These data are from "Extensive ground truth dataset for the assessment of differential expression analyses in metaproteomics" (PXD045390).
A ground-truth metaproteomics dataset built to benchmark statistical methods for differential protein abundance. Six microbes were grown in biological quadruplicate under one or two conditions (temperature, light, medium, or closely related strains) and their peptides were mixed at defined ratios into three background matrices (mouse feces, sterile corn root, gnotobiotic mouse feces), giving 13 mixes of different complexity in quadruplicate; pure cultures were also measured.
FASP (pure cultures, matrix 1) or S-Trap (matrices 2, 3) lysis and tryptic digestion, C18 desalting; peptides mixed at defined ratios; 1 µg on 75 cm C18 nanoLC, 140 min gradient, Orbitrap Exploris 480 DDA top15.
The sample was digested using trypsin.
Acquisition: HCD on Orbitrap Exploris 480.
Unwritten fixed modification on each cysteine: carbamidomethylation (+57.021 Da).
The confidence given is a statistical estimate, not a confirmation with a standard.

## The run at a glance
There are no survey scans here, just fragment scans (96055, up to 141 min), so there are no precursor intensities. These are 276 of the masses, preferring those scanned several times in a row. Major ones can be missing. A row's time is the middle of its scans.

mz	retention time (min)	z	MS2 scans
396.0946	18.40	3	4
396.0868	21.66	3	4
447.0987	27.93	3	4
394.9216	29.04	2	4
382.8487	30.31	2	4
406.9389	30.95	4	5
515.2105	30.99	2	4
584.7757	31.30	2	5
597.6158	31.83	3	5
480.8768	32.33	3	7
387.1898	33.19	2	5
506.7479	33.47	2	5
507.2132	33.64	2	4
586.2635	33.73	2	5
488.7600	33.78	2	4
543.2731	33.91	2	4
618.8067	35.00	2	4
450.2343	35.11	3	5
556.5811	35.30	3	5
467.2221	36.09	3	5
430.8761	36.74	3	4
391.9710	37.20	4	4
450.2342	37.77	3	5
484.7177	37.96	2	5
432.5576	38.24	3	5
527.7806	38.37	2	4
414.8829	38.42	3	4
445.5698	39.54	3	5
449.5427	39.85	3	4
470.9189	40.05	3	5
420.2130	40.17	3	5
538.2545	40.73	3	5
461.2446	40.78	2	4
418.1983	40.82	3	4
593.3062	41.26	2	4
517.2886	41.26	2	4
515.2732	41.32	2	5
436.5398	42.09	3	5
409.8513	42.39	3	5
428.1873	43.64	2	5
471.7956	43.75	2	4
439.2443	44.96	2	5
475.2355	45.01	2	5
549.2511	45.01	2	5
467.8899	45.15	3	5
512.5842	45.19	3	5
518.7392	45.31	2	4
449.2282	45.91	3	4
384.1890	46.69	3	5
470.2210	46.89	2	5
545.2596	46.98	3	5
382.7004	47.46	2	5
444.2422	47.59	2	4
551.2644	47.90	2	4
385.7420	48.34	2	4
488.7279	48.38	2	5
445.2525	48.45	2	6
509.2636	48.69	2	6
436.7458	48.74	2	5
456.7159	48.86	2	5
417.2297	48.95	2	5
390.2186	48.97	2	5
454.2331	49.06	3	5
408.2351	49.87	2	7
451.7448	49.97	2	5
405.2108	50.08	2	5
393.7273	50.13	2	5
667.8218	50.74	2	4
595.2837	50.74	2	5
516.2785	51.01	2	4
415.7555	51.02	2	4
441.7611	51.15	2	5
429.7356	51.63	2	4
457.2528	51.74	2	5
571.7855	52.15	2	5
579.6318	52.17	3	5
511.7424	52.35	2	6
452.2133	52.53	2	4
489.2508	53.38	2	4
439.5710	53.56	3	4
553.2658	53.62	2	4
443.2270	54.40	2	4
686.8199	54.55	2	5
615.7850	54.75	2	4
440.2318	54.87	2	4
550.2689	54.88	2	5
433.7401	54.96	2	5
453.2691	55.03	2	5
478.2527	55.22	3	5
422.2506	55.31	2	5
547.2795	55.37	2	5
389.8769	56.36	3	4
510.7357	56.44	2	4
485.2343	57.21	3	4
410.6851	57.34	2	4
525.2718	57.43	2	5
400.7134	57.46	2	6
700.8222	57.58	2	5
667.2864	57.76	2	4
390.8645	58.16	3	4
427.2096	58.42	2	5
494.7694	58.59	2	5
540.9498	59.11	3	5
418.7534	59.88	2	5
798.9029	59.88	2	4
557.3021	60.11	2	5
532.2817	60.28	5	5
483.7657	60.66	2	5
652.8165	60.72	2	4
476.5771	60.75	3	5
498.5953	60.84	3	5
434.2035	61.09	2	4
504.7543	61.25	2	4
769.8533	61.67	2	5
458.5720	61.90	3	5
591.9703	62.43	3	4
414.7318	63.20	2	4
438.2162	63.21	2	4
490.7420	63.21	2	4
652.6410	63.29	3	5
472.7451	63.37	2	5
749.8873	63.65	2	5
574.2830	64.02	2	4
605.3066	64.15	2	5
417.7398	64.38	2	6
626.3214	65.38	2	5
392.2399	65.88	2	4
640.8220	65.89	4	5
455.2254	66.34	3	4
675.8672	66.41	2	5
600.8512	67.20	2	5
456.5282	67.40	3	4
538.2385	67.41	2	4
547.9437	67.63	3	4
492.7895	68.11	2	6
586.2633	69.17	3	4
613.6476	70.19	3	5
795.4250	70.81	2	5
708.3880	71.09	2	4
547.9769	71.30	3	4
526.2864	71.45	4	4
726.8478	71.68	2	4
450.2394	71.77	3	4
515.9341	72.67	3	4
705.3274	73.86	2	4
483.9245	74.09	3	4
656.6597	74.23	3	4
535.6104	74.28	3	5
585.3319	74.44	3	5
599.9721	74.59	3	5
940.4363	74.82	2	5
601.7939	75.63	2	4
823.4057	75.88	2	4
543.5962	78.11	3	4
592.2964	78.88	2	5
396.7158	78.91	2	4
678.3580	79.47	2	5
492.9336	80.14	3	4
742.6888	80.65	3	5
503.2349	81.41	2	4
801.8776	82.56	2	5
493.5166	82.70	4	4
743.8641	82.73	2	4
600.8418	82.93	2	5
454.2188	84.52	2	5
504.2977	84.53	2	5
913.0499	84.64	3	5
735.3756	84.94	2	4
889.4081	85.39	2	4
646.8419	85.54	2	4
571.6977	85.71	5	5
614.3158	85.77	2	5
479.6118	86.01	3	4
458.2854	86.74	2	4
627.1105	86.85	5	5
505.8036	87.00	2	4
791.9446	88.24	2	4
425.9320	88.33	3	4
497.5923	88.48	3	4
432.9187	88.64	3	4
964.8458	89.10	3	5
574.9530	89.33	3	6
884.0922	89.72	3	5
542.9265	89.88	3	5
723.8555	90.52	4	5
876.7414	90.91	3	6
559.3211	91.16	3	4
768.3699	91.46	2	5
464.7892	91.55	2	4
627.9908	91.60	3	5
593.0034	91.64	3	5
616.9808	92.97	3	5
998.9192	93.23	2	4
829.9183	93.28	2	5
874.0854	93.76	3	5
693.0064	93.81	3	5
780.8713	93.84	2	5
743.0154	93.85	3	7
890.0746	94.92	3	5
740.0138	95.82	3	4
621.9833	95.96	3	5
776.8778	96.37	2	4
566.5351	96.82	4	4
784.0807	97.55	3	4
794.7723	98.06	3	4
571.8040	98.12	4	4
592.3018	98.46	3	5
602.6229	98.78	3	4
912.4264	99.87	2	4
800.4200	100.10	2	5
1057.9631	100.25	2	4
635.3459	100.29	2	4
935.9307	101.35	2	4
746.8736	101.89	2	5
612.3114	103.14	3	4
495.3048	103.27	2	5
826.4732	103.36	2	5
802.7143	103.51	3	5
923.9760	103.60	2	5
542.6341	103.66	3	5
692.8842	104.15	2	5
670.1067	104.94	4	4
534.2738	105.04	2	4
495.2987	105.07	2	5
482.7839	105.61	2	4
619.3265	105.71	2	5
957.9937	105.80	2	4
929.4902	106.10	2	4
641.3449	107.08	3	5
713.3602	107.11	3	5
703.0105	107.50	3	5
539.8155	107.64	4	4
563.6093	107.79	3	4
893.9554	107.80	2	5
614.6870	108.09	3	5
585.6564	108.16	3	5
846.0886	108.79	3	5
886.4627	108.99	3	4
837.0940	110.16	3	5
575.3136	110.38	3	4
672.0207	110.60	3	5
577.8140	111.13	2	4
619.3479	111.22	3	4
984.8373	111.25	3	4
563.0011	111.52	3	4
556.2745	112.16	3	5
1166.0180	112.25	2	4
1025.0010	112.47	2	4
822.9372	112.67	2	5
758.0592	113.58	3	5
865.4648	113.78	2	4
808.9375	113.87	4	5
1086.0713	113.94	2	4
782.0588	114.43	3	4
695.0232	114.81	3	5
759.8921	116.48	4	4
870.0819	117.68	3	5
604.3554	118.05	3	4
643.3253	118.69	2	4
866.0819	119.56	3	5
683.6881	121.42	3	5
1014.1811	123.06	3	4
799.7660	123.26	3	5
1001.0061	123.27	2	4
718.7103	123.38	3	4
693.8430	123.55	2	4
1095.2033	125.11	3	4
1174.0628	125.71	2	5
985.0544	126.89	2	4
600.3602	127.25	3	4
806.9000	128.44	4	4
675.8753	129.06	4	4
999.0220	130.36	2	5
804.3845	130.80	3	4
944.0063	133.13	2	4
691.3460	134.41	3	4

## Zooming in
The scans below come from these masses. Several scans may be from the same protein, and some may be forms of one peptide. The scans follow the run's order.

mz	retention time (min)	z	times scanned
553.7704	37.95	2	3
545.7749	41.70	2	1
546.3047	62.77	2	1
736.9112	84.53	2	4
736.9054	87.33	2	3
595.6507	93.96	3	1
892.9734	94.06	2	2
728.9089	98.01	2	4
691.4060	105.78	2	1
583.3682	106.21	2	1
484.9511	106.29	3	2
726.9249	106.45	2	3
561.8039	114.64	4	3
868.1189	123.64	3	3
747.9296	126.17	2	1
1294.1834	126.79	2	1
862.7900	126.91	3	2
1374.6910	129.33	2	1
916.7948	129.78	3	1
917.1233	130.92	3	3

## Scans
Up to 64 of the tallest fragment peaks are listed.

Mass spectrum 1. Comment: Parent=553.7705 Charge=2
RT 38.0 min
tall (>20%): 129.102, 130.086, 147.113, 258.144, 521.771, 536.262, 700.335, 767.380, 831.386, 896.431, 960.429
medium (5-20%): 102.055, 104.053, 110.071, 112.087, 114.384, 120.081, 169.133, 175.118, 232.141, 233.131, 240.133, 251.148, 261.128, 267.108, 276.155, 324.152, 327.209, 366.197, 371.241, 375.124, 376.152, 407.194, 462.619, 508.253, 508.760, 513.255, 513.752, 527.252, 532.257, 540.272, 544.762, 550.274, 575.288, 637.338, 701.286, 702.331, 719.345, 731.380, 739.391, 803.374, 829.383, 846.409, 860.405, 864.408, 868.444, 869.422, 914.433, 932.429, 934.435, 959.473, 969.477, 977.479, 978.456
Peak annotations:
y1 +K 147.113
y2 +E 276.155
y3 +M 407.194
y5 +PA 575.288
y6 +R 731.380
y6++ 366.197
y7 +D 846.409
b2 +M[Oxidation]L 261.128
b3 +D 376.152
b4 +R 532.257
b6 +PA 700.335
b7 +M 831.386
b8 +E 960.429
y1-H2O 129.102
y1-NH3 130.086
y2-H2O 258.144
y7-NH3 829.383
b8-CH4SO 896.431
a2 233.131
a8 932.429
precursor-CH4SO++ 521.771
precursor-H2O++ 544.762
imm(E) 102.055
imm(M) 104.053
imm(R-NH3) 112.087
Top candidate: M[Oxidation]LDRPAMEK, probability 99%
From: ATP-binding component of ABC transporter (RL0491, Q1MM18, Rhizobium johnstonii)

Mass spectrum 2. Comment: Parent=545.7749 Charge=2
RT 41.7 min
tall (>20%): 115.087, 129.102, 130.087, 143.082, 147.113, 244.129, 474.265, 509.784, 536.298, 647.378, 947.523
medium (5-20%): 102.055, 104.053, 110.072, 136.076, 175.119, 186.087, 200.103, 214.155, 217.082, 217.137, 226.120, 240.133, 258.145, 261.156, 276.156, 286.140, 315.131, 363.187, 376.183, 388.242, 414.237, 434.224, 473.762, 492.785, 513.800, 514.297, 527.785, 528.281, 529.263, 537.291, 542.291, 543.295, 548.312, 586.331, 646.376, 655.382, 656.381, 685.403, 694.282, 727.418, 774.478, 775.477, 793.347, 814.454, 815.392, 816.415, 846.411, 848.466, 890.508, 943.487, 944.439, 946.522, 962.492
Compared with scan 1, the neutral mass is about 15.99 Da lighter. Recurring here: that scan's y1, y2 and y7. Moved by the same mass: scan 1's b7 to 815.392, b8 to 944.439.
Peak annotations:
y1 +K 147.113
y2 +E 276.156
y7 846.411
b7 815.392
b8 +E 944.439
y1-H2O 129.102
y1-NH3 130.087
y2-H2O 258.145
a2 217.137
imm(E) 102.055
imm(M) 104.053
Top candidate: MLDRPAMEK, probability 90%
From: ATP-binding component of ABC transporter (RL0491, Q1MM18, Rhizobium johnstonii)

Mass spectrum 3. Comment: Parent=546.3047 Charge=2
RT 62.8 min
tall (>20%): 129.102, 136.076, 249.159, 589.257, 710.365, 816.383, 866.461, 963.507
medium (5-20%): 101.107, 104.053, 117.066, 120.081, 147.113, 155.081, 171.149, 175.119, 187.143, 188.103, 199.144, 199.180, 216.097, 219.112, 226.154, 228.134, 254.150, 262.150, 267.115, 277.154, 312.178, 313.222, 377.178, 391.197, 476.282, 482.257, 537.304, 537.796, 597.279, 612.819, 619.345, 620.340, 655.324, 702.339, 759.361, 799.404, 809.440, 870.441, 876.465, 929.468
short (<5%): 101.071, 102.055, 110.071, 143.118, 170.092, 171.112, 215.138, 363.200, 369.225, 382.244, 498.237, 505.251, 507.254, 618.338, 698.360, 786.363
Peak annotations:
y1 +R 175.119
y5 597.279
y6 +L 710.365
y7 +V 809.440
y8 +G 866.461
y9 +P 963.507
y9++ 482.257
b2 +KP 226.154
b4 +GV 382.244
a1 101.107
precursor-H2O++ 537.304
precursor-NH3++ 537.796
int PGV 254.150
imm(M) 104.053
imm(F) 120.081
Top candidate: KPGVLGSMFR, probability 99%
From: ATP-binding component of ABC transporter (RL0491, Q1MM18, Rhizobium johnstonii)
Likely interfering peptide: YLGGIPDDSR (2+), giving y2 262.150, b2 277.154, y3 377.178, b4 391.197, y5 589.257, y6 702.339, y7 759.361, y8 816.383, y9 929.468

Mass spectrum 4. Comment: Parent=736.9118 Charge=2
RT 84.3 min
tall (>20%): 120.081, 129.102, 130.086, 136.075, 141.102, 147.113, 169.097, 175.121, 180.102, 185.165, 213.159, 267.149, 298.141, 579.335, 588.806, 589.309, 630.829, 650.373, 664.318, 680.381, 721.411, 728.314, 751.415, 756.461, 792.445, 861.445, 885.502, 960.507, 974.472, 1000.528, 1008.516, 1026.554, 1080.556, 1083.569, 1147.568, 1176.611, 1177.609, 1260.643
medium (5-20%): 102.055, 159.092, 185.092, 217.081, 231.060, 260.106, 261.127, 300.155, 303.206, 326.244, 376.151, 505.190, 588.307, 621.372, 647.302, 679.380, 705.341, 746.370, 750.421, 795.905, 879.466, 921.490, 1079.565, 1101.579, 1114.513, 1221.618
Peak annotations:
y1 +K 147.113
y3 +GV 303.206
y8 756.461
y9 +E 885.502
y10 +D 1000.528
y11 +M[Oxidation] 1147.568
y12 +I 1260.643
y12++ 630.829
b2 +VI 213.159
b3 +I 326.244
b5 +M[Oxidation]D 588.307
y1-H2O 129.102
y1-NH3 130.086
y11-CH4SO 1083.569
a2 185.165
int IM[Oxidation]D 376.151
imm(E) 102.055
Top candidate: VIIM[Oxidation]DEPTAALGVK, probability 90%
From: ATP-binding component of ABC transporter (RL0491, Q1MM18, Rhizobium johnstonii)

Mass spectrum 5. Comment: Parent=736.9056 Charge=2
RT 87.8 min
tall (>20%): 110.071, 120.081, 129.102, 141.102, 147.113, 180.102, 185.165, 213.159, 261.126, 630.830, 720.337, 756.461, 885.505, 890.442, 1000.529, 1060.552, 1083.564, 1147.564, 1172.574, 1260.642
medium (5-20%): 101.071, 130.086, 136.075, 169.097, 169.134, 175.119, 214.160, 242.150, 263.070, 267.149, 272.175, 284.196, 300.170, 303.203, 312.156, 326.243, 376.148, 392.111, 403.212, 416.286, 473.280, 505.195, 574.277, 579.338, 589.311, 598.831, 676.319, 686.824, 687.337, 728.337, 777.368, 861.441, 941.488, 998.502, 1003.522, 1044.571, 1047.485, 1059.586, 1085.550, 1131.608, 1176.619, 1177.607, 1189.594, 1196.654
The same precursor as scan 4, but 3 min later. Shared peaks include scan 4's y1, y3, y8, y9, y10, y11, y12 and y12++.
Peak annotations:
y1 +K 147.113
y3 +GV 303.203
y4 +L 416.286
y8 756.461
y9 +E 885.505
y10 +D 1000.529
y11 +M[Oxidation] 1147.564
y12 +I 1260.642
y12++ 630.830
b2 +VI 213.159
b3 +I 326.243
b4 +M[Oxidation] 473.280
y1-H2O 129.102
y1-NH3 130.086
y11-CH4SO 1083.564
y12-CH4SO 1196.654
y12-CH4SO++ 598.831
a2 185.165
int ALG 242.150
int IM[Oxidation] 261.126
int M[Oxidation]D 263.070
int M[Oxidation]DE 392.111
int IM[Oxidation]DE 505.195
Top candidate: VIIM[Oxidation]DEPTAALGVK, probability 99%
From: ATP-binding component of ABC transporter (RL0491, Q1MM18, Rhizobium johnstonii)

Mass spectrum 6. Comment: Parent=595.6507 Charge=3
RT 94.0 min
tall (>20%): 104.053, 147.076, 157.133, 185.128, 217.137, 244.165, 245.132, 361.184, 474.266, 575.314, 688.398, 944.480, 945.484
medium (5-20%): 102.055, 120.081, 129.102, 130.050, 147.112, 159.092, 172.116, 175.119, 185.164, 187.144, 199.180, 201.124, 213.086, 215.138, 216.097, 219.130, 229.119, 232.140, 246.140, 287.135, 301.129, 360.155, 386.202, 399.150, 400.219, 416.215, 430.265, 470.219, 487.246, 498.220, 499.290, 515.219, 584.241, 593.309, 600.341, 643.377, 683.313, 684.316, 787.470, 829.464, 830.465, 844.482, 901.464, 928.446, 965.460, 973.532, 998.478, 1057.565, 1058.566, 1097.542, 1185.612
Peak annotations:
y1 +R 175.119
y2 +G 232.140
y3 +E 361.184
y4 +L 474.266
y5 +T 575.314
y6 +I 688.398
y7 +V 787.470
y8 +G 844.482
y9 +E 973.532
y11 +PD 1185.612
y11++ 593.309
b2 +AI 185.128
b5 +SGA 400.219
b6 +V 499.290
b7 +T 600.341
b11 998.478
b12 +V 1097.542
a2 157.133
a3 244.165
int IT-CO 187.144
int IS 201.124
int PD 213.086
int IT 215.138
int SGA 216.097
int PDEG 399.150
int PDEGV 498.220
imm(E) 102.055
Top candidate: AISGAVTPDEGVITLEGR, probability 99%
From: ATP-binding component of ABC transporter (RL0491, Q1MM18, Rhizobium johnstonii)
Likely interfering peptide: MLDWNVSVPK (2+), giving y1 147.112, b2 245.132, y4 430.265, y6 643.377, y8 944.480, y9 1057.565

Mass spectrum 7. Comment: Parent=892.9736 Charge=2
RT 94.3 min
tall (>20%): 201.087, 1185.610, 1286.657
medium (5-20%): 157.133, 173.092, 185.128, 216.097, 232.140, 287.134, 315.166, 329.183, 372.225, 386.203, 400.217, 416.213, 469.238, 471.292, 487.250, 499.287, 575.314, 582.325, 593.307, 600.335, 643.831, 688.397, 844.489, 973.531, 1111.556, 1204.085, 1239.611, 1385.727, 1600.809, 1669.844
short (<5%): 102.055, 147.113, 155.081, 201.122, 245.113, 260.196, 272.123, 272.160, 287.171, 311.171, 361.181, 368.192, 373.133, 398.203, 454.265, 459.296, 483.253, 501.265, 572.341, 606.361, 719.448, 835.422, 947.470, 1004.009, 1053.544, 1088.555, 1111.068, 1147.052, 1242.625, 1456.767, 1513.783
Same neutral mass as scan 6, in a different charge state and at about the same time. Shared peaks include that scan's y2, y3, y5, y6, y8, y9, y11 and y11++.
Peak annotations:
y2 +GR 232.140
y3 +E 361.181
y5 +TL 575.314
y6 +I 688.397
y8 +GV 844.489
y9 +E 973.531
y10 +D 1088.555
y11 +P 1185.610
y11++ 593.307
y12 +T 1286.657
y12++ 643.831
y13 +V 1385.727
y14 +A 1456.767
y15 +G 1513.783
y16 +S 1600.809
b2 +AI 185.128
b3 +S 272.160
b4 +G 329.183
b5 +A 400.217
b6 +V 499.287
b7 +T 600.335
b4-H2O 311.171
b7-H2O 582.325
a2 157.133
a5 372.225
a6 471.292
a7 572.341
int IS 201.122
int SGA 216.097
int SGAV 315.166
imm(E) 102.055
Top candidate: AISGAVTPDEGVITLEGR, probability 99%
From: ATP-binding component of ABC transporter (RL0491, Q1MM18, Rhizobium johnstonii)
Likely interfering peptide: AEAGEDVLSHPHSEEEEILFAQIK (3+), giving y1 147.113, b2 201.087, y2 260.196, b3 272.123, y4 459.296, y5 606.361, y6 719.448, y14 1669.844

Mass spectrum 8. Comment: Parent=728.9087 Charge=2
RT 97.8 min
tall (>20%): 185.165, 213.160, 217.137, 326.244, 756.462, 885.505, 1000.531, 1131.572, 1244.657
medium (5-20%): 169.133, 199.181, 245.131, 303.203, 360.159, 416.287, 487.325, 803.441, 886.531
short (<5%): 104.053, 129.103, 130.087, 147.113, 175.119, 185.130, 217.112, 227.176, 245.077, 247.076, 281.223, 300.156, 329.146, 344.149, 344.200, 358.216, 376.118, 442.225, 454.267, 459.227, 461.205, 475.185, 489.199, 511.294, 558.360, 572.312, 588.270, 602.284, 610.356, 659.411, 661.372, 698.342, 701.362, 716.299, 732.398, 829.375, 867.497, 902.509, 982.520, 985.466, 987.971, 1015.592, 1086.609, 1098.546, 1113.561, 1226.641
Relative to scan 5, the neutral mass is about 15.99 Da lighter. Shared peaks include that scan's b2, b3, y1, y3, y4, y8, y9 and y10. Shifted by that mass: that scan's y11 to 1131.572, y12 to 1244.657.
Peak annotations:
y1 +K 147.113
y3 +GV 303.203
y4 +L 416.287
y5 +A 487.325
y6 +A 558.360
y7 +T 659.411
y8 +P 756.462
y9 +E 885.505
y10 +D 1000.531
y11 +M 1131.572
y12 +I 1244.657
b2 +VI 213.160
b3 +I 326.244
b5 +MD 572.312
y1-H2O 129.103
y1-NH3 130.087
y9-H2O 867.497
y10-H2O 982.520
y11-H2O 1113.561
y12-H2O 1226.641
a2 185.165
int II-CO 199.181
int IM-CO 217.137
int II 227.176
int DE 245.077
int IM 245.131
int MD 247.076
int IIM 358.216
int IMD 360.159
int MDE 376.118
int PTAAL 454.267
int IMDE 489.199
imm(M) 104.053
Top candidate: VIIMDEPTAALGVK, probability 99%
From: ATP-binding component of ABC transporter (RL0491, Q1MM18, Rhizobium johnstonii)
Likely interfering peptide: IADAALVAAATLSNR (2+), giving y1 175.119, b2 185.130, b3 300.156, y7 732.398, y8 803.441, y9 902.509, y10 1015.592

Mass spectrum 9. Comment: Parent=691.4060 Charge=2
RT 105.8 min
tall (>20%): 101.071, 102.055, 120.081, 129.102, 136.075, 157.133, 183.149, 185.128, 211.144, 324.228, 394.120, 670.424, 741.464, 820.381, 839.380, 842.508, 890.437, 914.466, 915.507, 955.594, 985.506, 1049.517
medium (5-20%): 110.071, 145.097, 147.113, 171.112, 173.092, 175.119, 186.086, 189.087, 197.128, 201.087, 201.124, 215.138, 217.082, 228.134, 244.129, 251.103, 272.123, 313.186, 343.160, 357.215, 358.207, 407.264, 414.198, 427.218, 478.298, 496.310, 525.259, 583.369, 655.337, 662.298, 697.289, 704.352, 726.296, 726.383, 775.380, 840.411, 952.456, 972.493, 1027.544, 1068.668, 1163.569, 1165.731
Peak annotations:
y1 +R 175.119
y6 670.424
y7 +A 741.464
y8 +T 842.508
y9 +L 955.594
y9++ 478.298
y10 +L 1068.668
y11 +P 1165.731
y11++ 583.369
b2 +SE 217.082
b4 +PL 427.218
a2 189.087
int PLL 324.228
int PLLTA 496.310
imm(E) 102.055
Top candidate: SEPLLTAPLLTAR, probability 99%
From: ATP-binding component of ABC transporter (RL0491, Q1MM18, Rhizobium johnstonii)

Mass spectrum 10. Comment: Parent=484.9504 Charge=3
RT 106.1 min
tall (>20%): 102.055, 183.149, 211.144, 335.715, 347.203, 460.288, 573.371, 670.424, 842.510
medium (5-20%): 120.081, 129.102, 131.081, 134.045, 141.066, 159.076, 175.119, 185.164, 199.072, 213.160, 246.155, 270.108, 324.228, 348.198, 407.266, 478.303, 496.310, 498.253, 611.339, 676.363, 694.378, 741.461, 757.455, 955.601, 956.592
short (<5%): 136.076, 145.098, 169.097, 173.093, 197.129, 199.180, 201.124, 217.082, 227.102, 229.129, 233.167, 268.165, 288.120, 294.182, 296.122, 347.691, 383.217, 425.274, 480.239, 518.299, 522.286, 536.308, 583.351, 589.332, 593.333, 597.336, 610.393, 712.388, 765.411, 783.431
Relative to scan 9, this peptide measures about 71.03 Da heavier. The peaks in common include scan 9's y1, y6, y7, y8, y9 and y9++. Shifted by that mass: scan 9's b2 to 288.120 (b3 here), b4 to 498.253 (b5 here).
Peak annotations:
y1 +R 175.119
y2 +A 246.155
y3 +T 347.203
y4 +L 460.288
y5 +L 573.371
y6 +P 670.424
y6++ 335.715
y7 +A 741.461
y8 +T 842.510
y9 +L 955.601
y9++ 478.303
b2 +AS 159.076
b3 +E 288.120
b5 +PL 498.253
b6 +L 611.339
b7 +T 712.388
b8 +A 783.431
y2-NH3 229.129
b2-H2O 141.066
b3-H2O 270.108
b5-H2O 480.239
b6-H2O 593.333
b7-H2O 694.378
b8-H2O 765.411
a2 131.081
int TA-CO 145.098
int AP 169.097
int TA 173.093
int PL-CO 183.149
int SE-H2O 199.072
int PL 211.144
int SE 217.082
int EP 227.102
int PLL 324.228
int PLLT 425.274
int PLLTA 496.310
imm(E) 102.055
Top candidate: ASEPLLTAPLLTAR, probability 99%
From: ATP-binding component of ABC transporter (RL0491, Q1MM18, Rhizobium johnstonii)

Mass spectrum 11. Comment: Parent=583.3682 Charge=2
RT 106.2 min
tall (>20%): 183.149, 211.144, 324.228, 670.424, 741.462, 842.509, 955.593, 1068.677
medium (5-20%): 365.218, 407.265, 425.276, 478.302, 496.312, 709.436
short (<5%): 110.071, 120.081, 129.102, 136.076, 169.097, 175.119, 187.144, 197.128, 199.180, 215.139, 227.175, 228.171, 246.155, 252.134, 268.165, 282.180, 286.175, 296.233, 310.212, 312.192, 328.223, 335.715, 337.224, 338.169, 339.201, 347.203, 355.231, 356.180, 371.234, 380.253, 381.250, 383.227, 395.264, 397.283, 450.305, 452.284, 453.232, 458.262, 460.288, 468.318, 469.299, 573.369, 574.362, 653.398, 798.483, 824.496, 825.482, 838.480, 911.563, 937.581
Relative to scan 9, the neutral mass is about 216.08 Da lighter. Recurring here: that scan's y1, y6, y7, y8, y9, y9++ and y10. Shifted by that mass: scan 9's b4 to 211.144 (b2 here).
Peak annotations:
y1 +R 175.119
y2 +A 246.155
y3 +T 347.203
y4 +L 460.288
y5 +L 573.369
y6 +P 670.424
y6++ 335.715
y7 +A 741.462
y7++ 371.234
y8 +T 842.509
y9 +L 955.593
y9++ 478.302
y10 +L 1068.677
b2 +PL 211.144
b3 +L 324.228
b4 +T 425.276
b5 +A 496.312
y6-NH3 653.398
y8-H2O 824.496
y8-NH3 825.482
y9-H2O 937.581
y9-H2O++ 469.299
b4-H2O 407.265
a2 183.149
a3 296.233
a4 397.283
a5 468.318
precursor-H2O++ 574.362
int AP 169.097
int LT-CO 187.144
int LT-H2O 197.128
int LL-CO 199.180
int LT 215.139
int LL 227.175
int LTA-H2O 268.165
int APL 282.180
int LTA 286.175
int LLT-H2O 310.212
int LLT 328.223
int LTAP 383.227
int APLL 395.264
Top candidate: PLLTAPLLTAR, probability 99%
From: ATP-binding component of ABC transporter (RL0491, Q1MM18, Rhizobium johnstonii)

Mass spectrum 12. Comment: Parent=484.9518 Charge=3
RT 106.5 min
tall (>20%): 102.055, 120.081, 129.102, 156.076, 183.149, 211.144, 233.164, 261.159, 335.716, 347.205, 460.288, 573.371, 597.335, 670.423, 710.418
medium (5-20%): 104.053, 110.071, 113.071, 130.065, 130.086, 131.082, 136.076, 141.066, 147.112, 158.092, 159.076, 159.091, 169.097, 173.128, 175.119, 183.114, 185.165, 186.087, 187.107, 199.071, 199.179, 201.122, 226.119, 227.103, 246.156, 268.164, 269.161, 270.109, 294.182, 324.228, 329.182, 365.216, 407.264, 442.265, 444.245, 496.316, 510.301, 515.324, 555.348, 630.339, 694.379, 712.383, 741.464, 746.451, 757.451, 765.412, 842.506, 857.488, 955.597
The same precursor as scan 10 and at about the same time. Shared peaks include scan 10's y3, y4, y5, y6, y6++, y7, y8 and y9.
Peak annotations:
y1 +R 175.119
y2 +A 246.156
y3 +T 347.205
y4 +L 460.288
y5 +L 573.371
y6 +P 670.423
y6++ 335.716
y7 +A 741.464
y8 +T 842.506
y9 +L 955.597
b2 +AS 159.076
b7 712.383
y1-NH3 158.092
b2-H2O 141.066
b3-H2O 270.109
b7-H2O 694.379
b8-H2O 765.412
a2 131.082
int PLL 324.228
int PLLTA 496.316
imm(E) 102.055
Top candidate: ASEPLLTAPLLTAR, probability 99%
From: ATP-binding component of ABC transporter (RL0491, Q1MM18, Rhizobium johnstonii)
Likely interfering peptide: LFLSQILH (2+), giving y1 156.076, b2 261.159, y2 269.161, y4 510.301, y5 597.335, y6 710.418, y7 857.488

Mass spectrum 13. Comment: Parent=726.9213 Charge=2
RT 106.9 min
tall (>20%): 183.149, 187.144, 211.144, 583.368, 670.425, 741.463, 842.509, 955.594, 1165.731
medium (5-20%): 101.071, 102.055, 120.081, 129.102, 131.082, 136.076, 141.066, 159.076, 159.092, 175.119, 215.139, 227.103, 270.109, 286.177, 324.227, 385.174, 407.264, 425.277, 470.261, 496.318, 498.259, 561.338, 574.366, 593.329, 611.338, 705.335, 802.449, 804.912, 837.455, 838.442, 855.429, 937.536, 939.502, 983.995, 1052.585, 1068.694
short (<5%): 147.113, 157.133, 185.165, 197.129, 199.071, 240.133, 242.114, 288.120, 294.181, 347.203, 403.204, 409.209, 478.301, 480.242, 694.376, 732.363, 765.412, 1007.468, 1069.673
Same neutral mass as scan 10, in a different charge state. Shared peaks include scan 10's b6, y1, y3, y6, y7, y8, y9 and y9++.
Peak annotations:
y1 +R 175.119
y3 +TA 347.203
y6 +PLL 670.425
y7 +A 741.463
y8 +T 842.509
y9 +L 955.594
y9++ 478.301
y11 +PL 1165.731
y11++ 583.368
b2 +AS 159.076
b3 +E 288.120
b4 +P 385.174
b5 +L 498.259
b6 +L 611.338
y11-H2O++ 574.366
b2-H2O 141.066
b3-H2O 270.109
b5-H2O 480.242
b6-H2O 593.329
b7-H2O 694.376
b8-H2O 765.412
a2 131.082
a5 470.261
int PL-CO 183.149
int LT-CO 187.144
int LT-H2O 197.129
int PL 211.144
int LT 215.139
int EP 227.103
int LTA 286.177
int PLL 324.227
int PLLT 425.277
imm(E) 102.055
Top candidate: ASEPLLTAPLLTAR, probability 99%
From: ATP-binding component of ABC transporter (RL0491, Q1MM18, Rhizobium johnstonii)

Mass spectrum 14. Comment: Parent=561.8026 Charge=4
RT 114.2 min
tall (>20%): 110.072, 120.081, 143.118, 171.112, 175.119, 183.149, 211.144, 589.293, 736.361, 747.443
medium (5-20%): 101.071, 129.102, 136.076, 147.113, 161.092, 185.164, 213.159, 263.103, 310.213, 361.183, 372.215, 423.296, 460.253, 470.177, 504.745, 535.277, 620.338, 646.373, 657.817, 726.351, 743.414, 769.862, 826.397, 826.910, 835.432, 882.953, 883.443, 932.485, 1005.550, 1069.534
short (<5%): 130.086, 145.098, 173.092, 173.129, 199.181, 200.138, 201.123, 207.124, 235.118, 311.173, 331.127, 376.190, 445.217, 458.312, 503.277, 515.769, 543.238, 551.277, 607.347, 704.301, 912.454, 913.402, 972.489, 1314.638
Peak annotations:
y1 +R 175.119
y3 +AD 361.183
y4 +V 460.253
y5 +E 589.293
y6 +F 736.361
y7 +V 835.432
y8 +H 972.489
y9 +P 1069.534
y9++ 535.277
y11 +NM 1314.638
y11++ 657.817
y12++ +H 726.351
y13++ +S 769.862
y14++ +I 826.397
y14+++ 551.277
y15++ +L 882.953
y16++ +V 932.485
b2 +GL 171.112
a2 143.118
int IS-CO 173.129
int LP-CO 183.149
int IV-CO 185.164
int IS 201.123
int PH-CO 207.124
int LP 211.144
int IV 213.159
int PH 235.118
int PIV 310.213
int VFE 376.190
int LPIV 423.296
imm(H) 110.072
imm(F) 120.081
Top candidate: GLPIVLISHNMPHVFEVADR, probability 99%
From: ATP-binding component of ABC transporter (RL0491, Q1MM18, Rhizobium johnstonii)

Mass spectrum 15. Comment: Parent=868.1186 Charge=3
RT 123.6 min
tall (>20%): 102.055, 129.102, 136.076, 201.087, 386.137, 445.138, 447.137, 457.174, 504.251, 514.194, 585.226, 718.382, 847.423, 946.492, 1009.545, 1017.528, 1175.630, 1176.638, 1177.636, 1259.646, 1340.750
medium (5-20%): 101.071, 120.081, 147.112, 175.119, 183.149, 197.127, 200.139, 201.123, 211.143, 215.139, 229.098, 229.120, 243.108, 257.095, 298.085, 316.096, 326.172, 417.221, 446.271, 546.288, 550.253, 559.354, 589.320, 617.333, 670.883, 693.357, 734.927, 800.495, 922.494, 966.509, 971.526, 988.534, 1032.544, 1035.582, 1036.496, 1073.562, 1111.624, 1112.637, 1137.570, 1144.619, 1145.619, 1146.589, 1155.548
Peak annotations:
y1 +R 175.119
y4 +GGQ 417.221
y5 +S 504.251
y6 +L 617.333
y7 +T 718.382
y8 +E 847.423
y9 +V 946.492
y10 +A 1017.528
b2 +LT 215.139
b9 988.534
b2-H2O 197.127
b3-H2O 326.172
int GGQ 243.108
imm(Q) 101.071
imm(E) 102.055
Top candidate: LTELGLM[Oxidation]TIQNINQAVETLSGGQR, probability 99%
From: ATP-binding component of ABC transporter (RL0491, Q1MM18, Rhizobium johnstonii)

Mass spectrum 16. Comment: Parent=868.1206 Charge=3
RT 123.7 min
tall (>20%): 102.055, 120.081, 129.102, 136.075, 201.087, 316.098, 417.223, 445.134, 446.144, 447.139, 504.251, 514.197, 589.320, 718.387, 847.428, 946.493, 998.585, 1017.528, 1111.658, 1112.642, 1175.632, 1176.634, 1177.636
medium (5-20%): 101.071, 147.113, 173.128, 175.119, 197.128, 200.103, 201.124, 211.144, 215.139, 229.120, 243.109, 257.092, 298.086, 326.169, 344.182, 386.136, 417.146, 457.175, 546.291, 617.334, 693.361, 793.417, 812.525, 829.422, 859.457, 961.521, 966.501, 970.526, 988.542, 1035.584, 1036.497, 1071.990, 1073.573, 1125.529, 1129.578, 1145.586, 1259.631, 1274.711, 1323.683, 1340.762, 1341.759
The same precursor as scan 15 and at about the same time. Shared peaks include that scan's y1, y4, y5, y6, y7, y8, y9 and y10.
Peak annotations:
y1 +R 175.119
y4 +GGQ 417.223
y5 +S 504.251
y6 +L 617.334
y7 +T 718.387
y8 +E 847.428
y9 +V 946.493
y10 +A 1017.528
y11 +Q 1145.586
y12 +N 1259.631
b2 +LT 215.139
b3 +E 344.182
b9 988.542
y8-H2O 829.422
b2-H2O 197.128
b3-H2O 326.169
b9-H2O 970.526
int GGQ 243.109
imm(Q) 101.071
imm(E) 102.055
Top candidate: LTELGLM[Oxidation]TIQNINQAVETLSGGQR, probability 99%
From: ATP-binding component of ABC transporter (RL0491, Q1MM18, Rhizobium johnstonii)

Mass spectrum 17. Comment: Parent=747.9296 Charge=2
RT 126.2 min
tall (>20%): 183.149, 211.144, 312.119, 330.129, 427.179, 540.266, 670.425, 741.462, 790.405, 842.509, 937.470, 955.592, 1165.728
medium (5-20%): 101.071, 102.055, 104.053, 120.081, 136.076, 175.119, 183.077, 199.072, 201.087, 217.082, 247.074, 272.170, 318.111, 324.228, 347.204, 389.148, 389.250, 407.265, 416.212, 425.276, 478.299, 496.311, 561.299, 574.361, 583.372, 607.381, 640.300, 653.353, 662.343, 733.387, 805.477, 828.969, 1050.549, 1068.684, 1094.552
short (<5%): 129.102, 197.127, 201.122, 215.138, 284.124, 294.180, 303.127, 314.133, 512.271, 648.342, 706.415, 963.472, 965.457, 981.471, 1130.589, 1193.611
Relative to scan 12, this peptide measures about 42.01 Da heavier. The peaks in common include that scan's y1, y3, y6, y7, y8 and y9. Moved by the same mass: that scan's b2 to 201.087.
Peak annotations:
y1 +R 175.119
y3 +TA 347.204
y6 +PLL 670.425
y7 +A 741.462
y8 +T 842.509
y9 +L 955.592
y9++ 478.299
y10 +L 1068.684
y11 +P 1165.728
y11++ 583.372
b2 +[Acetyl]-AS 201.087
b3 +E 330.129
b4 +P 427.179
b5 +L 540.266
b6 +L 653.353
y11-H2O++ 574.361
b2-H2O 183.077
b3-H2O 312.119
a5 512.271
int PL-CO 183.149
int LT-H2O 197.127
int SE-H2O 199.072
int PL 211.144
int LT 215.138
int SE 217.082
int SEP 314.133
int PLL 324.228
int PLLT 425.276
int PLLTA 496.311
imm(E) 102.055
Top candidate: [Acetyl]-ASEPLLTAPLLTAR, probability 99%
From: ATP-binding component of ABC transporter (RL0491, Q1MM18, Rhizobium johnstonii)
Likely interfering peptide: MDAAPTPPVTLVIFGATGDLTR (3+), giving b2 247.074, b3 318.111, b4 389.148, y3 389.250, y5 561.299, y6 662.343, y7 733.387, y8 790.405, y9 937.470, b10 981.471, b11 1094.552

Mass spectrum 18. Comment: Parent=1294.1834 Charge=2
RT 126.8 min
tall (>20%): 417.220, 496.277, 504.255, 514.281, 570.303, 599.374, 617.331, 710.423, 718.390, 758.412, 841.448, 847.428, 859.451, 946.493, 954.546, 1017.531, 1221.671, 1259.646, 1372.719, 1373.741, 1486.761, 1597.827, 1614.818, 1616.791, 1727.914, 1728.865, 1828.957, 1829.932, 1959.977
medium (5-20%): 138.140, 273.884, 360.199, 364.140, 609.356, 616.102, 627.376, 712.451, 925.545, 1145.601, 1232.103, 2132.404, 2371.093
Peak annotations:
y3 +GQR 360.199
y4 +G 417.220
y5 +S 504.255
y6 +L 617.331
y7 +T 718.390
y8 +E 847.428
y9 +V 946.493
y10 +A 1017.531
y11 +Q 1145.601
y12 +N 1259.646
y13 +I 1372.719
y14 +N 1486.761
y15 +Q 1614.818
y16 +I 1727.914
y17 +T 1828.957
y18 +M 1959.977
b5 514.281
b6 +L 627.376
b7 +M 758.412
b8 +T 859.451
b5-H2O 496.277
b6-H2O 609.356
b8-H2O 841.448
b9-H2O 954.546
a6 599.374
Top candidate: LTELGLMTIQNINQAVETLSGGQR with an M+1 precursor, probability 99%
From: ATP-binding component of ABC transporter (RL0491, Q1MM18, Rhizobium johnstonii)

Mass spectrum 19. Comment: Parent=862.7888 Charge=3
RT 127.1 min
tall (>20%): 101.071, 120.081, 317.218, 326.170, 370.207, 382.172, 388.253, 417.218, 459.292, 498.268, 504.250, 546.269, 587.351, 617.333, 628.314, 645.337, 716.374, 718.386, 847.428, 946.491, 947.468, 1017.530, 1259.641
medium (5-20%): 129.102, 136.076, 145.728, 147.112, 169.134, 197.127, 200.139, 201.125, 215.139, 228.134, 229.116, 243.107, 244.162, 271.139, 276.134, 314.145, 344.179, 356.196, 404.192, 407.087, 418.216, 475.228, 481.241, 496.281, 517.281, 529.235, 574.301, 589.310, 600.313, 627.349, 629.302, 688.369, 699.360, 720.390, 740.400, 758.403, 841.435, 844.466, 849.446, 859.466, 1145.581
Against scan 15, this peptide measures about 15.99 Da lighter. The peaks in common include that scan's b2, y4, y5, y6, y7, y8, y9 and y10.
Peak annotations:
y4 417.218
y5 +S 504.250
y6 +L 617.333
y7 +T 718.386
y8 +E 847.428
y9 +V 946.491
y10 +A 1017.530
y11 +Q 1145.581
y12 +N 1259.641
b2 +LT 215.139
b3 +E 344.179
b7 758.403
b8 +T 859.466
y6-NH3 600.313
b2-H2O 197.127
b3-H2O 326.170
b5-H2O 496.281
b7-H2O 740.400
b8-H2O 841.435
int GGQ 243.107
int NQA 314.145
imm(Q) 101.071
Top candidate: LTELGLMTIQNINQAVETLSGGQR, probability 99%
From: ATP-binding component of ABC transporter (RL0491, Q1MM18, Rhizobium johnstonii)

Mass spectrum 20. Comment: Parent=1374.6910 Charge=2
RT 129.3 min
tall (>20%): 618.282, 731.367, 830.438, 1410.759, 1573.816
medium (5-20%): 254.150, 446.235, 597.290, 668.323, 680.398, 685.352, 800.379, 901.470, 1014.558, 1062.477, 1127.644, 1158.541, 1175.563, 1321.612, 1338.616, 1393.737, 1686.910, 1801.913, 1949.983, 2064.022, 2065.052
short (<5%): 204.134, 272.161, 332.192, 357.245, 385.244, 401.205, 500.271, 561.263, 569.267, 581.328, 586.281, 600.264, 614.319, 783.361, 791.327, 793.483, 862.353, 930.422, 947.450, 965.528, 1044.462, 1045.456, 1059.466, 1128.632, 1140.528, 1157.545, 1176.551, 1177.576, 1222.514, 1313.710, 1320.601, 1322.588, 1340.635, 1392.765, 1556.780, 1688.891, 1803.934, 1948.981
Peak annotations:
y2 +GK 204.134
y4 +GA 332.192
y5 +N 446.235
y6 +D 561.263
y7 +G 618.282
y8 +I 731.367
y9 +V 830.438
y10 +A 901.470
y11 +L 1014.558
y12 +I 1127.644
y14 +GE 1313.710
y15 +P 1410.759
y16 +Y 1573.816
y17 +L 1686.910
y18 +D 1801.913
y19 +F 1948.981
y20 +D 2064.022
b3 +VTA 272.161
b4 +L 385.244
b5 +D 500.271
b6 +N 614.319
b7 +A 685.352
b8 +D 800.379
b9 +F 947.450
b10 +D 1062.477
b11 +L 1175.563
b12 +Y 1338.616
y7-H2O 600.264
y15-H2O 1392.765
y15-NH3 1393.737
y16-NH3 1556.780
b3-H2O 254.150
b6-NH3 597.290
b7-NH3 668.323
b8-NH3 783.361
b9-NH3 930.422
b10-H2O 1044.462
b10-NH3 1045.456
b11-H2O 1157.545
b11-NH3 1158.541
b12-H2O 1320.601
b12-NH3 1321.612
int TALD 401.205
int PGEILA 581.328
y19 13C 1949.983
Top candidate: VTALDNADFDLYPGEILAVIGDNGAGK, probability 99%
From: ATP-binding component of ABC transporter (RL0491, Q1MM18, Rhizobium johnstonii)

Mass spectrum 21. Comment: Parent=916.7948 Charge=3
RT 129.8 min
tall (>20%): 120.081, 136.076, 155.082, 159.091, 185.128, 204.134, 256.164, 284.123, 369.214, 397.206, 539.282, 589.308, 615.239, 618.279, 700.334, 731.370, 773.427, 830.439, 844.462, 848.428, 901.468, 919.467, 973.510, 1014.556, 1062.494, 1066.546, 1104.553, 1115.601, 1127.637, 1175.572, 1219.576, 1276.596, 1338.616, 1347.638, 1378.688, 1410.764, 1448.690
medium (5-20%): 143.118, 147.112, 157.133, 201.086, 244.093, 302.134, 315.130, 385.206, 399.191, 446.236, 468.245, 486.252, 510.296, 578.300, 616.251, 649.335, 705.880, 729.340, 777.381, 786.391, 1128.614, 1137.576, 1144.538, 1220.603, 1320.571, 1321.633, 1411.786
The same neutral mass as scan 20, at another charge and at about the same time. Recurring here: scan 20's y5, y7, y8, y9, y10, y11, y12 and y15.
Peak annotations:
y1 +K 147.112
y2 +G 204.134
y5 +NGA 446.236
y7 +GD 618.279
y8 +I 731.370
y9 +V 830.439
y10 +A 901.468
y11 +L 1014.556
y12 +I 1127.637
y15 +PGE 1410.764
y15++ 705.880
b10 1062.494
b11 +L 1175.572
b12 +Y 1338.616
int PGE 284.123
int PGEI 397.206
imm(F) 120.081
imm(Y) 136.076
Top candidate: VTALDNADFDLYPGEILAVIGDNGAGK, probability 90%
From: ATP-binding component of ABC transporter (RL0491, Q1MM18, Rhizobium johnstonii)
Likely interfering peptide: ALAETAGDMEAAIDWLR (2+), giving b2 185.128, b3 256.164, b4 385.206, b5 486.252, y4 589.308, b8 729.340, y6 773.427, y7 844.462, y8 973.510, y9 1104.553, y10 1219.576, y11 1276.596, y12 1347.638, y13 1448.690

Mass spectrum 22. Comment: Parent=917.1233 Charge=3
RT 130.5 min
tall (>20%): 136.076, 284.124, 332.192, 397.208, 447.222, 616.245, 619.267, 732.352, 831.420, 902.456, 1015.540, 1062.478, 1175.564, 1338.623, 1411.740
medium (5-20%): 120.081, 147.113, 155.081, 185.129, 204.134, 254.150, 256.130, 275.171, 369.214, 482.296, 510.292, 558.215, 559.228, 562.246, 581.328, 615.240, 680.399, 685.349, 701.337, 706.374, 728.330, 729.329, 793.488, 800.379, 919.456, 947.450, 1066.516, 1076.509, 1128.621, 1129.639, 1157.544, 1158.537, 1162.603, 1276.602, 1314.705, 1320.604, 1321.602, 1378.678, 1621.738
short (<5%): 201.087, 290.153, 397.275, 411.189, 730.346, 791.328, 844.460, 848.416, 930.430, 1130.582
Relative to scan 20, the neutral mass is about 0.98 Da heavier. The peaks in common include scan 20's b7, b8, b9, b10, b11, b12, y2 and y4. Moved by the same mass: scan 20's y5 to 447.222, y6 to 562.246, y7 to 619.267, y8 to 732.352, y9 to 831.420.
Peak annotations:
y1 +K 147.113
y2 +G 204.134
y3 +A 275.171
y4 +G 332.192
y5 +N[Deamidated] 447.222
y6 +D 562.246
y7 +G 619.267
y8 +I 732.352
y9 +V 831.420
y10 +A 902.456
y11 +L 1015.540
y12 +I 1128.621
y15 +PGE 1411.740
y15++ 706.374
b7 685.349
b8 +D 800.379
b9 +F 947.450
b10 +D 1062.478
b11 +L 1175.564
b12 +Y 1338.623
b15 +PGE 1621.738
b3-H2O 254.150
b9-NH3 930.430
b11-H2O 1157.544
b11-NH3 1158.537
b12-H2O 1320.604
b12-NH3 1321.602
a9 919.456
int PG 155.081
int AL 185.129
int PGE 284.124
int PGEI 397.208
int PGEIL 510.292
int PGEILA 581.328
imm(F) 120.081
imm(Y) 136.076
Top candidate: VTALDNADFDLYPGEILAVIGDN[Deamidated]GAGK, probability 99%
From: ATP-binding component of ABC transporter (RL0491, Q1MM18, Rhizobium johnstonii)

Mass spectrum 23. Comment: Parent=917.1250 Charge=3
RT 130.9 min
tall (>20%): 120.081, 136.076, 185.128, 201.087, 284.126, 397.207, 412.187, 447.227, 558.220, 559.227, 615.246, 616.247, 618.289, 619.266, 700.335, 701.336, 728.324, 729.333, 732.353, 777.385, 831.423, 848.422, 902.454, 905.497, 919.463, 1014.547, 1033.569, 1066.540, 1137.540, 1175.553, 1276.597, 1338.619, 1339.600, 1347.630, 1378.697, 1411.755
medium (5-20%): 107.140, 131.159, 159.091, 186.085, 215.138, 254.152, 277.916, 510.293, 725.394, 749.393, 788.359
Same precursor as scan 22 and at about the same time. Recurring here: that scan's b11, b12, y5, y7, y8, y9, y10 and y15.
Peak annotations:
y5 447.227
y7 +GD 619.266
y8 +I 732.353
y9 +V 831.423
y10 +A 902.454
y15 1411.755
b11 1175.553
b12 +Y 1338.619
b3-H2O 254.152
int PGE 284.126
int PGEI 397.207
int PGEIL 510.293
imm(F) 120.081
imm(Y) 136.076
Top candidate: VTALDNADFDLYPGEILAVIGDN[Deamidated]GAGK, probability 70% / something unlisted, probability 30%
From: ATP-binding component of ABC transporter (RL0491, Q1MM18, Rhizobium johnstonii), if the peptide is right

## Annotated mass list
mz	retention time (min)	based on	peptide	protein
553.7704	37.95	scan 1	M[Oxidation]LDRPAMEK	ATP-binding component of ABC transporter (Q1MM18)
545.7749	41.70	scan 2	MLDRPAMEK	ATP-binding component of ABC transporter (Q1MM18)
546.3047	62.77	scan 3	KPGVLGSMFR	ATP-binding component of ABC transporter (Q1MM18)
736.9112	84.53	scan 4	VIIM[Oxidation]DEPTAALGVK	ATP-binding component of ABC transporter (Q1MM18)
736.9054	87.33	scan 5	VIIM[Oxidation]DEPTAALGVK	ATP-binding component of ABC transporter (Q1MM18)
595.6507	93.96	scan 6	AISGAVTPDEGVITLEGR	ATP-binding component of ABC transporter (Q1MM18)
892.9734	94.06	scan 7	AISGAVTPDEGVITLEGR	ATP-binding component of ABC transporter (Q1MM18)
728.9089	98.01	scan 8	VIIMDEPTAALGVK	ATP-binding component of ABC transporter (Q1MM18)
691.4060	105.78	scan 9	SEPLLTAPLLTAR	ATP-binding component of ABC transporter (Q1MM18)
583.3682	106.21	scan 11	PLLTAPLLTAR	ATP-binding component of ABC transporter (Q1MM18)
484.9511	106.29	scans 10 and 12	ASEPLLTAPLLTAR	ATP-binding component of ABC transporter (Q1MM18)
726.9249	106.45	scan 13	ASEPLLTAPLLTAR	ATP-binding component of ABC transporter (Q1MM18)
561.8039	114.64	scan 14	GLPIVLISHNMPHVFEVADR	ATP-binding component of ABC transporter (Q1MM18)
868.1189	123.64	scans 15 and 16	LTELGLM[Oxidation]TIQNINQAVETLSGGQR	ATP-binding component of ABC transporter (Q1MM18)
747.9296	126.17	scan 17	[Acetyl]-ASEPLLTAPLLTAR	ATP-binding component of ABC transporter (Q1MM18)
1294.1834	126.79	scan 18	LTELGLMTIQNINQAVETLSGGQR with an M+1 precursor	ATP-binding component of ABC transporter (Q1MM18)
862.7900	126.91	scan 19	LTELGLMTIQNINQAVETLSGGQR	ATP-binding component of ABC transporter (Q1MM18)
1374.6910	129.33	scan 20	VTALDNADFDLYPGEILAVIGDNGAGK	ATP-binding component of ABC transporter (Q1MM18)
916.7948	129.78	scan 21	VTALDNADFDLYPGEILAVIGDNGAGK	ATP-binding component of ABC transporter (Q1MM18)
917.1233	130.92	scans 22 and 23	VTALDNADFDLYPGEILAVIGDN[Deamidated]GAGK	ATP-binding component of ABC transporter (Q1MM18)

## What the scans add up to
- Scans 1, 2, 3, 4, 5, 6, 7, 8, 9, 10, 11, 12, 13, 14, 15, 16, 17, 18, 19, 20, 21 and 22: 10 peptides of ATP-binding component of ABC transporter (RL0491, Q1MM18, Rhizobium johnstonii). These scans cover residues 2-15, 24-50, 56-73, 115-133, 139-162, 177-190 and 206-225 of its 265 residues. Scan 23 may belong here too.